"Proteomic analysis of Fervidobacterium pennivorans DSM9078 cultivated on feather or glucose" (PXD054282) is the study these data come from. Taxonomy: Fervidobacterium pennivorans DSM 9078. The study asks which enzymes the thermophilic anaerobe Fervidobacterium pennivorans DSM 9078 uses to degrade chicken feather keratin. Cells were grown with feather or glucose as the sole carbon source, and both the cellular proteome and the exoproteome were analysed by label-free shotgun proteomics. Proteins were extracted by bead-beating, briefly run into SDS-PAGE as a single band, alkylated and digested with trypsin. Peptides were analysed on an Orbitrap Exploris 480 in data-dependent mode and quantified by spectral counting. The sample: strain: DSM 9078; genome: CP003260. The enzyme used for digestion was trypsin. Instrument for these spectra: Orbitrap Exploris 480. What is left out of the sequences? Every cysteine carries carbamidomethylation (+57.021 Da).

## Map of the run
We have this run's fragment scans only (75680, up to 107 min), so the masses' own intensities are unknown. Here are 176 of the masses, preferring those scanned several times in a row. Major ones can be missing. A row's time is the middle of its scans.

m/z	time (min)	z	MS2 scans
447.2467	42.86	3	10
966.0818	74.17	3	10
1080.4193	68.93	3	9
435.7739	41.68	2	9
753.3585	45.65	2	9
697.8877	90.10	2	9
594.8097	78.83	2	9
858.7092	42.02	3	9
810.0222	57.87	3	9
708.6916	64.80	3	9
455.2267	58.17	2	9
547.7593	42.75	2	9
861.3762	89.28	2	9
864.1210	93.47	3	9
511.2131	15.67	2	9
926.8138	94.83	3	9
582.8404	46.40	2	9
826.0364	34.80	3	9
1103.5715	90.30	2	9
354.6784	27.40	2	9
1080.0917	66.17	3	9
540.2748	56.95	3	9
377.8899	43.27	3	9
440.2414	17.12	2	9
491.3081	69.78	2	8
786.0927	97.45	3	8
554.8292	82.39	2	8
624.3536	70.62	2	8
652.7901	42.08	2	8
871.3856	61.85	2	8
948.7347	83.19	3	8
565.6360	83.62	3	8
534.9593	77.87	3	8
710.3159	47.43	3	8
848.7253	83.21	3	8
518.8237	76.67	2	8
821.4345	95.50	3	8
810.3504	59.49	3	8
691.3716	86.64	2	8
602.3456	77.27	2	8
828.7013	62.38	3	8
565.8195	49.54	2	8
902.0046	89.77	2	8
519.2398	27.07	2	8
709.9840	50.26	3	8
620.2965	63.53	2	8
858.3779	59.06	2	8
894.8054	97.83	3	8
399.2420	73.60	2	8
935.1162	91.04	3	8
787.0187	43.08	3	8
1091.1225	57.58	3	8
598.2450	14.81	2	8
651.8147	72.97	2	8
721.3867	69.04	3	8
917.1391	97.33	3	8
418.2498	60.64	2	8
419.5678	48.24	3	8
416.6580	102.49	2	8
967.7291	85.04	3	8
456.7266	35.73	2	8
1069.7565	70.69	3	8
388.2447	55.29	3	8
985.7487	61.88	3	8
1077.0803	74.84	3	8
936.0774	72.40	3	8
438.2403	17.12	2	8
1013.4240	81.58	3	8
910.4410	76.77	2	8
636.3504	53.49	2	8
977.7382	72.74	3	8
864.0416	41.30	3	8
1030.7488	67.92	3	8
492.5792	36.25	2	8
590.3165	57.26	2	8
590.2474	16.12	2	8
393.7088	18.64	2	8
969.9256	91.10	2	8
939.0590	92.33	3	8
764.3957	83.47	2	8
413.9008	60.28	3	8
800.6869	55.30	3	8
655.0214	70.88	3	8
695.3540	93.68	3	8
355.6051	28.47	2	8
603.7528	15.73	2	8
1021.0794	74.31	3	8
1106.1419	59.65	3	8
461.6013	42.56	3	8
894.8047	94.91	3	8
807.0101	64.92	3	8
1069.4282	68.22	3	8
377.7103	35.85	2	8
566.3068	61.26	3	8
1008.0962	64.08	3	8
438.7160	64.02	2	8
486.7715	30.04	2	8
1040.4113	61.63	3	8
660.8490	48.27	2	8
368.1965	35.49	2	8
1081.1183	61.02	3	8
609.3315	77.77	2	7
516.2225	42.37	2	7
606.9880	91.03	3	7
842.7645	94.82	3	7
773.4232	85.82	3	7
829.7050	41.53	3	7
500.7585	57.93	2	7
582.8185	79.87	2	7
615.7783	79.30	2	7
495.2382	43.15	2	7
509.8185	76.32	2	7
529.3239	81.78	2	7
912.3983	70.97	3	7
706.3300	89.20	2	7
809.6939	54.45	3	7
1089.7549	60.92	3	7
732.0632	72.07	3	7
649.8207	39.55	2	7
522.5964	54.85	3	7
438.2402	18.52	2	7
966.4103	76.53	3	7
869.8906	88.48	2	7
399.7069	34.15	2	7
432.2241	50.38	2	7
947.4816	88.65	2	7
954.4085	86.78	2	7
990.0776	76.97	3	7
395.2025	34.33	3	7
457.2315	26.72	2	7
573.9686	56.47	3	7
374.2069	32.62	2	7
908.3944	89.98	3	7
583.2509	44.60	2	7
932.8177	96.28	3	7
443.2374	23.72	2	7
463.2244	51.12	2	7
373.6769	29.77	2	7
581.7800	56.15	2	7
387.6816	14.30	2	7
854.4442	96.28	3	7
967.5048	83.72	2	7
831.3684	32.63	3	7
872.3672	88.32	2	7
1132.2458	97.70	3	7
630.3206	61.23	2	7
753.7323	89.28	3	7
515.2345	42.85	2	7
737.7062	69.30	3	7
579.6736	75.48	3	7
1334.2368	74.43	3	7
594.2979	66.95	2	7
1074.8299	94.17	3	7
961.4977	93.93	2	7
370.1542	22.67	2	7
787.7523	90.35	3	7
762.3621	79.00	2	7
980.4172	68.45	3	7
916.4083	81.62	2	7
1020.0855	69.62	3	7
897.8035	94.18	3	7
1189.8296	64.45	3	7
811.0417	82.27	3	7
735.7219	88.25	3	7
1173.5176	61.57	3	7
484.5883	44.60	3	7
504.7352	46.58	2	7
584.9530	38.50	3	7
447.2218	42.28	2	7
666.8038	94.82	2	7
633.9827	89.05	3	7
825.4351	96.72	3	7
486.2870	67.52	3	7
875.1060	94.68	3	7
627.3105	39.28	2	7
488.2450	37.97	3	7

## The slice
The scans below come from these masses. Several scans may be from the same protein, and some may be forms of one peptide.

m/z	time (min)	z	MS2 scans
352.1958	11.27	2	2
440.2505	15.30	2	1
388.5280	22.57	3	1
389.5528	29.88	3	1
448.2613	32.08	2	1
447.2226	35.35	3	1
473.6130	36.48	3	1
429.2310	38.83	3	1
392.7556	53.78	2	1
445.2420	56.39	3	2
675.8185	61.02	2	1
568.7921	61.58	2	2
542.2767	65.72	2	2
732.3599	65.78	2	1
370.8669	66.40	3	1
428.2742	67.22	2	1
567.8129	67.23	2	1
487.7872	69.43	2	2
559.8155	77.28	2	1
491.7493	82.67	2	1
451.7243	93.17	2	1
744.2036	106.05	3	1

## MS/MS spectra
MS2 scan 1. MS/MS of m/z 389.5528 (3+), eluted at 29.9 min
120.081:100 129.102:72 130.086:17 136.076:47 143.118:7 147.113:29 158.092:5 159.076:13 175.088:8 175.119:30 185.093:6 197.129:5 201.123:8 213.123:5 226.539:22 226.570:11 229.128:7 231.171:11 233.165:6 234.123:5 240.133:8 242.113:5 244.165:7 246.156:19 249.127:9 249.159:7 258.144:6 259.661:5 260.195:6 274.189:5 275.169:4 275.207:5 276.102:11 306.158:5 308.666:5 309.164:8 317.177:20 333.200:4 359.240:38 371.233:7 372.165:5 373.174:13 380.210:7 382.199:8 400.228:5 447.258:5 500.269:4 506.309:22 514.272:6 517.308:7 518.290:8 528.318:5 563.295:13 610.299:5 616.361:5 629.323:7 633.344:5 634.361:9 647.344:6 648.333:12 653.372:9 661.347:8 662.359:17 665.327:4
Interpreted peaks:
  120.081 imm F
  158.092 y1-17
  175.119 y1
  229.128 y2-17
  246.156 y2
  249.127 b4-17(2+)
  359.240 y3
  400.228 b3
  506.309 y4
  514.272 b4
  633.344 a5
  653.372 y5
  661.347 b5
Possible identities:
- DRKNFFIAR | confident
Source protein: K+ transport system, NAD-binding component (Ferpe_1953, H9UEQ9)

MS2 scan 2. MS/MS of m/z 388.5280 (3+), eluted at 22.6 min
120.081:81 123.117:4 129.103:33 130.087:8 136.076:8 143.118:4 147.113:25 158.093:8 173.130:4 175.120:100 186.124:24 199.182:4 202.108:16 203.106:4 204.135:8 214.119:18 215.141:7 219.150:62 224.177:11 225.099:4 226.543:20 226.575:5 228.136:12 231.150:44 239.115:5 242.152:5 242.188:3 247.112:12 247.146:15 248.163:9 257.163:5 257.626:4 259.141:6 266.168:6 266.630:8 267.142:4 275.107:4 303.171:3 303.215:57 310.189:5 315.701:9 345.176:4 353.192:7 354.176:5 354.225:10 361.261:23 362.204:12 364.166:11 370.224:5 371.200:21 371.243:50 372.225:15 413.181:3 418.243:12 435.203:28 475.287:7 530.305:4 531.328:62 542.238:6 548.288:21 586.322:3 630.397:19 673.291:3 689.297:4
Interpreted peaks:
  120.081 imm F
  129.103 y1-18
  130.087 y1-17
  147.113 y1
  248.163 y2
  345.176 y3-17
  362.204 y3
  413.181 b4
  475.287 y4
  542.238 b5-18
  586.322 y5-18
  689.297 b6
Possible identities:
- STHSFEINTK | probable
Source protein: DnaJ-like protein (Ferpe_0977, H9UC44)

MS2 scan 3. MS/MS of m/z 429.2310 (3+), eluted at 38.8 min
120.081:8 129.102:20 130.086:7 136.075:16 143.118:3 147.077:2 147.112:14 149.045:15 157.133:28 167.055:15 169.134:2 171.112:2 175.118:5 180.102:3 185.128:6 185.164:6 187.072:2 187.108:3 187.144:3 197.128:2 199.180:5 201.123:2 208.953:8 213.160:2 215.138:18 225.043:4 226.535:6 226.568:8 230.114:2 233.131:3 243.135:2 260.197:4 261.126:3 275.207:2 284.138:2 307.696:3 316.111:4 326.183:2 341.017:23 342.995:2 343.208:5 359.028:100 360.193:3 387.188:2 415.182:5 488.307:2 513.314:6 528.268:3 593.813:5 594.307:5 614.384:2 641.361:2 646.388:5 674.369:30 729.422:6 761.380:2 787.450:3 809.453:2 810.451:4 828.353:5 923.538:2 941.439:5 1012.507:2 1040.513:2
Interpreted peaks:
  129.102 y1-18
  130.086 y1-17
  136.075 imm Y
  147.112 y1
  187.108 b2
  488.307 y4
  593.813 y9(2+)
  1012.507 a8
  1040.513 b8
Possible identities:
- VSERYYELVK | probable
Source protein: DnaJ-like protein (Ferpe_0977, H9UC44)

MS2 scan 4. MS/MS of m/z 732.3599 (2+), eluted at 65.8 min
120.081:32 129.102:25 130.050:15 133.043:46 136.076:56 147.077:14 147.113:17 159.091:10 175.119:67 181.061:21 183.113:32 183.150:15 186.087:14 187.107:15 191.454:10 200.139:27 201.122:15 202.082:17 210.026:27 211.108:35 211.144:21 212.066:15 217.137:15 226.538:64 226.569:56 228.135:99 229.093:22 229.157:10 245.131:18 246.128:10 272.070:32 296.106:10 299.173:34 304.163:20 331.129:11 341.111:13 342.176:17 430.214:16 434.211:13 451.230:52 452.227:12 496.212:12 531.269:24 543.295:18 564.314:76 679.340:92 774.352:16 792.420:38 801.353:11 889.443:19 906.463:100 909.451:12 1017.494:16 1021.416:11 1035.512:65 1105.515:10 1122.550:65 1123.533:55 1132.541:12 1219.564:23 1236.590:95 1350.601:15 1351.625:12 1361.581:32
Interpreted peaks:
  120.081 imm F
  175.119 y1
  200.139 a2
  202.082 int. NS
  211.108 b2-17
  228.135 b2
  229.093 int. NN
  304.163 y2
  342.176 b3
  434.211 y3-17
  451.230 y3
  564.314 y4
  679.340 y5
  792.420 y6
  889.443 y7-17
  906.463 y7
  1017.494 y8-18
  1035.512 y8
  1105.515 y9-17
  1122.550 y9
  1219.564 y10-17
  1236.590 y10
Possible identities:
- LNNSENLDLFER | confident
Source protein: K+ transport system, NAD-binding component (Ferpe_1953, H9UEQ9)

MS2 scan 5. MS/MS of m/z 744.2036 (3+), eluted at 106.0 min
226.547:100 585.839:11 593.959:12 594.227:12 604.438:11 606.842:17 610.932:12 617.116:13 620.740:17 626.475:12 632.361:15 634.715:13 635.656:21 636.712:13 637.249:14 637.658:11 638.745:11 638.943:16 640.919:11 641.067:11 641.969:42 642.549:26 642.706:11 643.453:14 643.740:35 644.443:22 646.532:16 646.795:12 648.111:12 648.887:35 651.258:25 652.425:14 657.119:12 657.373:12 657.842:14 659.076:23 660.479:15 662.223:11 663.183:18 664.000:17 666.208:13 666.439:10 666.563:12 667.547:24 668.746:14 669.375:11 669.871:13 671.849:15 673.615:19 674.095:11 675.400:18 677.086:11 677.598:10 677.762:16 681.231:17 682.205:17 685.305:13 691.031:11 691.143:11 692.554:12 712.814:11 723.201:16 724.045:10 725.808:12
Interpreted peaks: nothing assigned
Possible identities: no peptide assigned

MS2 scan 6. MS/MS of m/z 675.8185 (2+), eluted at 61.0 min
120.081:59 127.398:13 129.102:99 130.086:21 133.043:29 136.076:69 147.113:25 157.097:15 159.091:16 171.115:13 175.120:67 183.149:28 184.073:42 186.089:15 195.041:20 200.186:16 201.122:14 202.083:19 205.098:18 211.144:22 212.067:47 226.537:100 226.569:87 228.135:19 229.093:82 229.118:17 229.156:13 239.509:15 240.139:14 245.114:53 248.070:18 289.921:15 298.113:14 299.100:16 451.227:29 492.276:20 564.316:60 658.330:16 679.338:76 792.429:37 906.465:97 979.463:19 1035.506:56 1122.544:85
Against scan 4, this peptide measures about 113.08 Da lighter. Shared peaks include scan 4's y1, y3, y4, y5, y6, y7, y8 and y9. Moved by the same mass: that scan's b3 to 229.093 (b2 here).
Interpreted peaks:
  120.081 imm F
  175.120 y1
  184.073 int. NS-18
  201.122 int. LD-28
  202.083 int. NS
  212.067 b2-17
  228.135 int. NL
  229.093 b2
  229.118 int. LD
  298.113 b3-18
  299.100 b3-17
  451.227 y3
  564.316 y4
  679.338 y5
  792.429 y6
  906.465 y7
  1035.506 y8
  1122.544 y9
Possible identities:
- NNSENLDLFER | confident
Source protein: K+ transport system, NAD-binding component (Ferpe_1953, H9UEQ9)

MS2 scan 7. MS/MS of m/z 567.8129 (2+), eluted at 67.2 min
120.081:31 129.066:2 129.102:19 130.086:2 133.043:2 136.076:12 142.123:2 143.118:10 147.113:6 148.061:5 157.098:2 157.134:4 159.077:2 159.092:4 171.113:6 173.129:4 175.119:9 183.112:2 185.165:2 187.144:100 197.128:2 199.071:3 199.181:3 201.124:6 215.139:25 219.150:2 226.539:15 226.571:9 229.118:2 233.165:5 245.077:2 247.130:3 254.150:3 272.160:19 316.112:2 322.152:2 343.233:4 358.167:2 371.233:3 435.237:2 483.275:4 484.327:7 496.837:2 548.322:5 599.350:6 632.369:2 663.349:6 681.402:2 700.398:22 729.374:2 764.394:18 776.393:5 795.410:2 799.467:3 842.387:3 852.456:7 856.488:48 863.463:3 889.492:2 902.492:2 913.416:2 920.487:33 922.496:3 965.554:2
Interpreted peaks:
  129.102 int. GV-28
  143.118 int. LG-28
  157.098 int. GV
  171.113 int. LG
  173.129 int. VT-28
  175.119 y1
  183.112 int. VT-18
  187.144 a2
  197.128 b2-18
  201.124 int. VT
  215.139 b2
  229.118 int. DL
  254.150 b3-18
  272.160 b3
  322.152 y2
  343.233 a4
  371.233 b4
  435.237 y3
  484.327 y4-64
  548.322 y4
  599.350 y5-64
  663.349 y5
  700.398 y6-64
  764.394 y6
  799.467 y7-64
  856.488 y8-64
  863.463 y7
  920.487 y8
Possible identities:
- TLGVTDLIM[Oxidation]R | confident
Source protein: K+ transport system, NAD-binding component (Ferpe_1953, H9UEQ9)

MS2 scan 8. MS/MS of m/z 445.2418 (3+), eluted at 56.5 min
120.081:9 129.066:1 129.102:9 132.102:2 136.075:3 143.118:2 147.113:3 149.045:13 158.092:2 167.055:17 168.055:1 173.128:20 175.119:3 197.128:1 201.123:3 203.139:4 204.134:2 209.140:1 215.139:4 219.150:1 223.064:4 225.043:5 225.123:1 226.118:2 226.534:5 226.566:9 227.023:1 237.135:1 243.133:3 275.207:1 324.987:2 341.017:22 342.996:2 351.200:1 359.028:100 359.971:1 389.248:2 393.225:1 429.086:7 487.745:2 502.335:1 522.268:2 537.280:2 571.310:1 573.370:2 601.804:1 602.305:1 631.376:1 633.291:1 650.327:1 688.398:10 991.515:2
Interpreted peaks:
  120.081 imm F
  158.092 y1-17
  175.119 y1
  393.225 y3
  522.268 y4
  571.310 b5
  650.327 y5
  991.515 y8
Possible identities:
- VDKLDIQEAFR | probable
Source protein: DnaJ-like protein (Ferpe_0977, H9UC44)

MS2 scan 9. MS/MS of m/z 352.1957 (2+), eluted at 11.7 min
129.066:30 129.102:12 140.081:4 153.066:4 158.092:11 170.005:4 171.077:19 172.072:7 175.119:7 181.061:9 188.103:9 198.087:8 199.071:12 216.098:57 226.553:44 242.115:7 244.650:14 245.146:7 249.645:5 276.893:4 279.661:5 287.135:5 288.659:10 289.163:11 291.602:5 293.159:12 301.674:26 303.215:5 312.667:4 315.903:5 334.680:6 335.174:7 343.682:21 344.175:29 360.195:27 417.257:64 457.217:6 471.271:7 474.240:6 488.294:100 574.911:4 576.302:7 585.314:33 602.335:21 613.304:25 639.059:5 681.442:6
Interpreted peaks:
  129.066 int. AG
  129.102 y1-18
  188.103 a2
  198.087 b2-18
  199.071 b2-17
  216.098 b2
  244.650 y5(2+)
  287.135 b3
  293.159 y6-17(2+)
  301.674 y6(2+)
  303.215 y2
  343.682 p-17(2+)
  417.257 y4
  471.271 y5-17
  488.294 y5
  585.314 y6-17
  602.335 y6
Possible identities:
- TNAGGRK | probable
Source protein: DnaJ-like protein (Ferpe_0977, H9UC44)

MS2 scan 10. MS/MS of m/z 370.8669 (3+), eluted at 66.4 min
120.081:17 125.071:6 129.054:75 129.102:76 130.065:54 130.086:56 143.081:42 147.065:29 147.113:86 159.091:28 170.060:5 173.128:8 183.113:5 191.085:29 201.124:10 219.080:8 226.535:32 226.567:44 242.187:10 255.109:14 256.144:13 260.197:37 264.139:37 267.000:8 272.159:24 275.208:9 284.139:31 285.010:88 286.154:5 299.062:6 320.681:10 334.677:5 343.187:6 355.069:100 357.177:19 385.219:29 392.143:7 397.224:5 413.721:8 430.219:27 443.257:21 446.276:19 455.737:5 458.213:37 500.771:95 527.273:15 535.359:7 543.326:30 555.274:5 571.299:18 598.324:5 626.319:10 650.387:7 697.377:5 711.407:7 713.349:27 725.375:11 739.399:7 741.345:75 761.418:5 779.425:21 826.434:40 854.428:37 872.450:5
Interpreted peaks:
  120.081 imm F
  129.102 y1-18
  130.086 y1-17
  147.113 y1
  173.128 a2
  183.113 b2-18
  201.124 b2
  275.208 y2
  455.737 y7(2+)
  535.359 y4
  650.387 y5
  761.418 y6-18
  779.425 y6
Possible identities:
- LSMEDFLKK | probable
Source protein: Polysaccharide pyruvyl transferase domain-containing protein (Ferpe_1100, H9UCG2)

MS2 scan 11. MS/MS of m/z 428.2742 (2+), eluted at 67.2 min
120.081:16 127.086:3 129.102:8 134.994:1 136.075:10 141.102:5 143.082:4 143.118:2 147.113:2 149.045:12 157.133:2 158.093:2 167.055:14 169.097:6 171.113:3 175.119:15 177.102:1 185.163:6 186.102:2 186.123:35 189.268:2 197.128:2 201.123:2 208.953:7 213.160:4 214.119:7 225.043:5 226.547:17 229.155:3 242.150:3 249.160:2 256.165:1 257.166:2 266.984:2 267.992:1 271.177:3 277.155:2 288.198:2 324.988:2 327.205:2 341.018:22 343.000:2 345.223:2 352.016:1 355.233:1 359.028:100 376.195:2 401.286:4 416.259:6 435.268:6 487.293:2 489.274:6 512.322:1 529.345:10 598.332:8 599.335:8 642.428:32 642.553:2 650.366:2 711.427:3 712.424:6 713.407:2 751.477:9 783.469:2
Interpreted peaks:
  158.093 y1-17
  175.119 y1
  185.163 a2
  213.160 b2
  271.177 y2-17
  327.205 b3
  401.286 y3
  512.322 y4-17
  529.345 y4
Possible identities:
- VINQLLR | probable
Source protein: K+ transport system, NAD-binding component (Ferpe_0050, H9U9L9)

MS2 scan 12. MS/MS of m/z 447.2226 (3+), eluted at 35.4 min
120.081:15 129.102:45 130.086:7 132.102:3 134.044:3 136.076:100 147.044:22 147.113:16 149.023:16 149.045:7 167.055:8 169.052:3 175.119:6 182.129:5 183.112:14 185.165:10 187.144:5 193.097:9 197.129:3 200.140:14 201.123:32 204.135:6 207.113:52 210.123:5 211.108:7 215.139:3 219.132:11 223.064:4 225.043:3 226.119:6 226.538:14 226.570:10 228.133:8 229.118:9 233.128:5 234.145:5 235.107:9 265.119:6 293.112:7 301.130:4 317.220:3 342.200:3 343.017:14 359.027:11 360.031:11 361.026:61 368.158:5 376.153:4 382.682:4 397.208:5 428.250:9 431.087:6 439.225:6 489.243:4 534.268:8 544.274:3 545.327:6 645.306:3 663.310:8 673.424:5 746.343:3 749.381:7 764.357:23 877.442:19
Interpreted peaks:
  129.102 y1-18
  130.086 y1-17
  136.076 imm Y
  147.113 y1
  207.113 a2
  234.145 y2
  235.107 b2
  342.200 int. EVL
  368.158 int. TEH
  382.682 y6(2+)
  397.208 y3
  439.225 y7(2+)
  534.268 y4
  544.274 y9-18(2+)
  663.310 y5
  746.343 y6-18
  764.357 y6
  877.442 y7
Possible identities:
- AYEVLTEHYSK | confident
Source protein: DnaJ-like protein (Ferpe_0977, H9UC44)

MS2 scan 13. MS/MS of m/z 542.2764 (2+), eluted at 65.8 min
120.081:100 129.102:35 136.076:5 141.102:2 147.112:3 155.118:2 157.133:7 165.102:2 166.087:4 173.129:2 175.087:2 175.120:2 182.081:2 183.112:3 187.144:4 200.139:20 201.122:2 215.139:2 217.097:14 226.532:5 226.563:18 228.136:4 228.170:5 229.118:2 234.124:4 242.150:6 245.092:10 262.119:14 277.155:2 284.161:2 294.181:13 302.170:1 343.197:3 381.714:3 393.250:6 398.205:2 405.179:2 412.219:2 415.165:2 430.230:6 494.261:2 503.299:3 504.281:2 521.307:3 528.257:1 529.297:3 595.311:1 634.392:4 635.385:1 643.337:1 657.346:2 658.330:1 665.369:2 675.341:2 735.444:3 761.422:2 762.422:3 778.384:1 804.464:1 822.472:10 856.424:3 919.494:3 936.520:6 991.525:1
Interpreted peaks: nothing assigned
Possible identities: unknown

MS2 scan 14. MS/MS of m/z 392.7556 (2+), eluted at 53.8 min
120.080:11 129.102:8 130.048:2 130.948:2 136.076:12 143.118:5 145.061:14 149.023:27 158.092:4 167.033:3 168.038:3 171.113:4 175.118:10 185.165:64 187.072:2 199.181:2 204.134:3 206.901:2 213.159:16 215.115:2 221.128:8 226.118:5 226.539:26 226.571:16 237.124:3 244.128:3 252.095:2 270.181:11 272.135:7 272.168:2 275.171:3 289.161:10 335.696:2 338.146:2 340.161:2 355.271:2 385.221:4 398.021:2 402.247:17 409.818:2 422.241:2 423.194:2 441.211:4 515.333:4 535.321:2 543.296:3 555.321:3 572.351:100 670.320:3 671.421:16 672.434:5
Interpreted peaks:
  143.118 int. GL-28
  158.092 y1-17
  171.113 int. GL
  175.118 y1
  185.165 a2
  213.159 b2
  215.115 y2-17
  270.181 b3
  272.135 y3-17
  289.161 y3
  385.221 y4-17
  402.247 y4
  515.333 y5
  555.321 y6-17
  572.351 y6
  671.421 y7
Possible identities:
- LVGLLGGR | confident
Source protein: Uncharacterized protein (Ferpe_1893, H9UEJ9)

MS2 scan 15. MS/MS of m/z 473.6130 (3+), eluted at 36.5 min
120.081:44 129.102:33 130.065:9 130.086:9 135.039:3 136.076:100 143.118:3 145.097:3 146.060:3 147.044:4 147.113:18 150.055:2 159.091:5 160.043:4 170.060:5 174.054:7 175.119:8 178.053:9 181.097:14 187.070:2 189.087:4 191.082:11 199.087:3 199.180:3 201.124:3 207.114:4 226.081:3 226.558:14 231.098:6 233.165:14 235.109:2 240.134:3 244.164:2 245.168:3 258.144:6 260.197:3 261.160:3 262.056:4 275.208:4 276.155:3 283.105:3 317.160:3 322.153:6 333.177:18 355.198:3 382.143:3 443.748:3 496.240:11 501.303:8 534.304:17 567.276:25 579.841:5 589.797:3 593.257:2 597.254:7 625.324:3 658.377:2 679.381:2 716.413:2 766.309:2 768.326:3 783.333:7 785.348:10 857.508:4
Interpreted peaks:
  120.081 imm F
  129.102 y1-18
  130.086 y1-17
  147.113 y1
  233.165 a2
  261.160 b2
  275.208 y2
  355.198 int. PEK
  501.303 y4
  579.841 y10(2+)
  857.508 y7
Possible identities:
- FLSTIDKLPEKK | probable
Source protein: Polysaccharide pyruvyl transferase domain-containing protein (Ferpe_1100, H9UCG2)

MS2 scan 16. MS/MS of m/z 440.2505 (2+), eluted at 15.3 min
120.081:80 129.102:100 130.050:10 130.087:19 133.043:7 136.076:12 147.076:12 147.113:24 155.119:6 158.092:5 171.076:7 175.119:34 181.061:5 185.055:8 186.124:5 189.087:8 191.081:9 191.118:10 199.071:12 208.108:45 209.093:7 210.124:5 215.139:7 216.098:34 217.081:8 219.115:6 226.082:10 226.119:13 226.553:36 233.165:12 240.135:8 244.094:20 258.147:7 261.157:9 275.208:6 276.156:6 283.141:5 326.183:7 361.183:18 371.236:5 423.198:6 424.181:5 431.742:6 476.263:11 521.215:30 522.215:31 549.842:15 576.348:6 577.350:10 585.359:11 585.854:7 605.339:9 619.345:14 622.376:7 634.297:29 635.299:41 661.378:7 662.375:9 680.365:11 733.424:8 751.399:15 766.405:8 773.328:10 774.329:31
Interpreted peaks:
  120.081 imm F
  129.102 y1-18
  130.087 y1-17
  147.113 y1
  258.147 y2-18
  276.156 y2
  431.742 p-17(2+)
  680.365 y6
  751.399 y7
Possible identities:
- KAFGTVEK | confident
Source protein: K+ transport system, NAD-binding component (Ferpe_0050, H9U9L9)

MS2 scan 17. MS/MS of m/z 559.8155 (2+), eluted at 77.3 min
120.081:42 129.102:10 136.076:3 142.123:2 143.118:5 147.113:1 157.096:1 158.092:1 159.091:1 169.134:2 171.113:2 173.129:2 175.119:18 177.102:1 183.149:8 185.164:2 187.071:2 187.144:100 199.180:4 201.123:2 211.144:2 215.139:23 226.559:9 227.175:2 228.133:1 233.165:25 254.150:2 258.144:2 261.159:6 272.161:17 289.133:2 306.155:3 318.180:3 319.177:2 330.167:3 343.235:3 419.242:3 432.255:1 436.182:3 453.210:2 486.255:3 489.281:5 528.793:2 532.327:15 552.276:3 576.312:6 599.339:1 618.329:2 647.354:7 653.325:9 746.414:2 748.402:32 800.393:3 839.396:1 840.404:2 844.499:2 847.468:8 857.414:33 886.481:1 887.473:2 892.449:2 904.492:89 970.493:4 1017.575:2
Compared with scan 7, the neutral mass is about 15.99 Da lighter. Recurring here: that scan's b2, b3 and y1. Moved by the same mass: that scan's y2 to 306.155, y3 to 419.242, y4 to 532.327, y5 to 647.354, y6 to 748.402.
Interpreted peaks:
  129.102 int. GV-28
  143.118 int. LG-28
  157.096 int. GV
  158.092 y1-17
  171.113 int. LG
  173.129 int. VT-28
  175.119 y1
  187.144 a2
  199.180 int. LI-28
  201.123 int. VT
  215.139 b2
  227.175 int. LI
  254.150 b3-18
  258.144 int. GVT
  272.161 b3
  289.133 y2-17
  306.155 y2
  330.167 int. TDL
  419.242 y3
  532.327 y4
  647.354 y5
  748.402 y6
  847.468 y7
  886.481 y8-18
  887.473 y8-17
  904.492 y8
  1017.575 y9
Possible identities:
- TLGVTDLIMR | confident
Source protein: K+ transport system, NAD-binding component (Ferpe_1953, H9UEQ9)

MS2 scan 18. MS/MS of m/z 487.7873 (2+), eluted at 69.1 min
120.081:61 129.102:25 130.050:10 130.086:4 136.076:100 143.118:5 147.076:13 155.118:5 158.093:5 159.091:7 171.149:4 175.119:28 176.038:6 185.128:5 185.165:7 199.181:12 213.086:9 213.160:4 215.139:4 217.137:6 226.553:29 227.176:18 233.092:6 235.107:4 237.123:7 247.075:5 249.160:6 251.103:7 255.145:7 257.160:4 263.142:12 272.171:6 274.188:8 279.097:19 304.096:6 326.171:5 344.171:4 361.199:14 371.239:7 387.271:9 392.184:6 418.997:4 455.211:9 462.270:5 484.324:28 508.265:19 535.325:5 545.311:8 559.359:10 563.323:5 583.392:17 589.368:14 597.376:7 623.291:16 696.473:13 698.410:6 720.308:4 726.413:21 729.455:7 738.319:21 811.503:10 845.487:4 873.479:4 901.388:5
Interpreted peaks:
  136.076 imm Y
  158.093 y1-17
  175.119 y1
  251.103 a2
  255.145 y2-17
  272.171 y2
  279.097 b2
  371.239 y3
  392.184 b3
  484.324 y4
  583.392 y5
  696.473 y6
  811.503 y7
Possible identities:
- YDLVLVPR | confident
Source protein: Polysaccharide pyruvyl transferase domain-containing protein (Ferpe_1100, H9UCG2)
Probably mixed in: KYGITYDDFWR (3+, m/z 488.57): y2 361.199, b4 462.270, y3 508.265, b5 563.323, y4 623.291, y5 738.319, y6 901.388

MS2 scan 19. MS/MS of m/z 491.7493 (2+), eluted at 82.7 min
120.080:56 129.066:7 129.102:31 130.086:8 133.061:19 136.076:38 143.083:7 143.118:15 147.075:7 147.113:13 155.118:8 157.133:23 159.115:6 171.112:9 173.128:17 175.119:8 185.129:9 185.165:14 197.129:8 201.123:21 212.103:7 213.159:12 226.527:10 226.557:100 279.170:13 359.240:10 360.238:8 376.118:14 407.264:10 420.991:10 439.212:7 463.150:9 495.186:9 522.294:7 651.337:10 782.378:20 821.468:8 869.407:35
Against scan 10, this peptide measures about 128.09 Da lighter. The peaks in common include scan 10's b2 and y1. Moved by the same mass: that scan's y4 to 407.264 (y3 here), y5 to 522.294 (y4 here), y6 to 651.337 (y5 here).
Interpreted peaks:
  120.080 imm F
  129.102 y1-18
  130.086 y1-17
  147.113 y1
  173.128 a2
  201.123 b2
  376.118 int. MED
  407.264 y3
  463.150 int. SMED
  522.294 y4
  651.337 y5
  782.378 y6
  869.407 y7
Possible identities:
- LSMEDFLK | confident
Source protein: Polysaccharide pyruvyl transferase domain-containing protein (Ferpe_1100, H9UCG2)

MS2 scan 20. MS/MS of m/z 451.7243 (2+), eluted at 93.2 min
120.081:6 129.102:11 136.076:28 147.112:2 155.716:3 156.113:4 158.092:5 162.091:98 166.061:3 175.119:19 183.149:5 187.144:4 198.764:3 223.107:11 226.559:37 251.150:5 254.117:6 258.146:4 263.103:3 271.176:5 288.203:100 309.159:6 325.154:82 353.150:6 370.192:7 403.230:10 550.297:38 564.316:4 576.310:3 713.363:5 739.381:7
Interpreted peaks: nothing assigned
Possible identities: not identified

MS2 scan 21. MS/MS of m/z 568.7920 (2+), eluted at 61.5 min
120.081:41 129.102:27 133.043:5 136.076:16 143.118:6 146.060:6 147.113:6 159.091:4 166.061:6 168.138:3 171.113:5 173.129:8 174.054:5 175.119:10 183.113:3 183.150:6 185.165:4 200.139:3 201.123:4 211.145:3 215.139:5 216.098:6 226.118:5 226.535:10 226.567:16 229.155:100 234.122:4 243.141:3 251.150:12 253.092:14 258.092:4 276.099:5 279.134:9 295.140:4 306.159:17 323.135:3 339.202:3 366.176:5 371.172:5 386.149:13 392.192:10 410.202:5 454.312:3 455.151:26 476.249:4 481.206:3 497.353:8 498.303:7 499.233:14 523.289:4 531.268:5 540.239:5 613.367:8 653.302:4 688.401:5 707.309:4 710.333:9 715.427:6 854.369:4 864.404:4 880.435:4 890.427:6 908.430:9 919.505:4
Interpreted peaks: nothing assigned
Possible identities: none found

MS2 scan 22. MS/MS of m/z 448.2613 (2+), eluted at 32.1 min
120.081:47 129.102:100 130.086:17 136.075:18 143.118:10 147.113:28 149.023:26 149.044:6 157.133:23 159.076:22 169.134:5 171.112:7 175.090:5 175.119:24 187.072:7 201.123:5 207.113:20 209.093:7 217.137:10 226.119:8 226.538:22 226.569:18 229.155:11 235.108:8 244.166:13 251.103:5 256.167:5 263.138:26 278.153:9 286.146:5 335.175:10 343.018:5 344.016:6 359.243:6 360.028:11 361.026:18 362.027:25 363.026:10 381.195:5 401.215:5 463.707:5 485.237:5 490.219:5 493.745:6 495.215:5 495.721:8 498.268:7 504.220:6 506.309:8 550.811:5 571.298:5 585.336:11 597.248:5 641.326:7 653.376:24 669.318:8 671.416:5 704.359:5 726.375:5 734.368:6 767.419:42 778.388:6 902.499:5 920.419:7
Relative to scan 1, this peptide measures about 271.13 Da lighter. Recurring here: scan 1's y1, y3, y4 and y5.
Interpreted peaks:
  120.081 imm F
  175.119 y1
  226.119 b2-17
  359.243 y3
  506.309 y4
  653.376 y5
  767.419 y6
Possible identities:
- KNFFIAR | confident
Source protein: K+ transport system, NAD-binding component (Ferpe_1953, H9UEQ9)

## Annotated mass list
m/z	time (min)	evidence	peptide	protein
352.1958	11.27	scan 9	TNAGGRK	DnaJ-like protein (H9UC44)
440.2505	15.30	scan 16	KAFGTVEK	K+ transport system, NAD-binding component (H9U9L9)
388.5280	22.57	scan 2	STHSFEINTK	DnaJ-like protein (H9UC44)
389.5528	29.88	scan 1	DRKNFFIAR	K+ transport system, NAD-binding component (H9UEQ9)
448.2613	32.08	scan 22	KNFFIAR	K+ transport system, NAD-binding component (H9UEQ9)
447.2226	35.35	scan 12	AYEVLTEHYSK	DnaJ-like protein (H9UC44)
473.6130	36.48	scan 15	FLSTIDKLPEKK	Polysaccharide pyruvyl transferase domain-containing protein (H9UCG2)
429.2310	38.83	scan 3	VSERYYELVK	DnaJ-like protein (H9UC44)
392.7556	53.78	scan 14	LVGLLGGR	Uncharacterized protein (H9UEJ9)
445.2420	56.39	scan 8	VDKLDIQEAFR	DnaJ-like protein (H9UC44)
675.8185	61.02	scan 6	NNSENLDLFER	K+ transport system, NAD-binding component (H9UEQ9)
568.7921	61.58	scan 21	unknown	-
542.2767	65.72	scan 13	unknown	-
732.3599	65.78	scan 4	LNNSENLDLFER	K+ transport system, NAD-binding component (H9UEQ9)
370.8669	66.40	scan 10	LSMEDFLKK	Polysaccharide pyruvyl transferase domain-containing protein (H9UCG2)
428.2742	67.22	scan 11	VINQLLR	K+ transport system, NAD-binding component (H9U9L9)
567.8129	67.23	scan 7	TLGVTDLIM[Oxidation]R	K+ transport system, NAD-binding component (H9UEQ9)
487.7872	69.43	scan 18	YDLVLVPR	Polysaccharide pyruvyl transferase domain-containing protein (H9UCG2)
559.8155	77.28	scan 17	TLGVTDLIMR	K+ transport system, NAD-binding component (H9UEQ9)
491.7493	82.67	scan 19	LSMEDFLK	Polysaccharide pyruvyl transferase domain-containing protein (H9UCG2)
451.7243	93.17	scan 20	unknown	-
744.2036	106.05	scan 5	unknown	-

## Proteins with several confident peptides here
- Scans 1, 4, 6, 7, 17 and 22: 5 peptides of K+ transport system, NAD-binding component (Ferpe_1953, H9UEQ9). These scans cover residues 76-84, 99-110 and 115-124 of its 219 residues.
- Scans 2, 3, 8, 9 and 12: 5 peptides of DnaJ-like protein (Ferpe_0977, H9UC44). These scans cover residues 2-8, 108-128, 141-150 and 172-182 of its 184 residues.
- Scans 10, 15, 18 and 19: 4 peptides of Polysaccharide pyruvyl transferase domain-containing protein (Ferpe_1100, H9UCG2). These scans cover residues 21-29 and 157-176 of its 328 residues.
- Scans 11 and 16: 2 peptides of K+ transport system, NAD-binding component (Ferpe_0050, H9U9L9). These scans cover residues 8-15 and 136-142 of its 352 residues.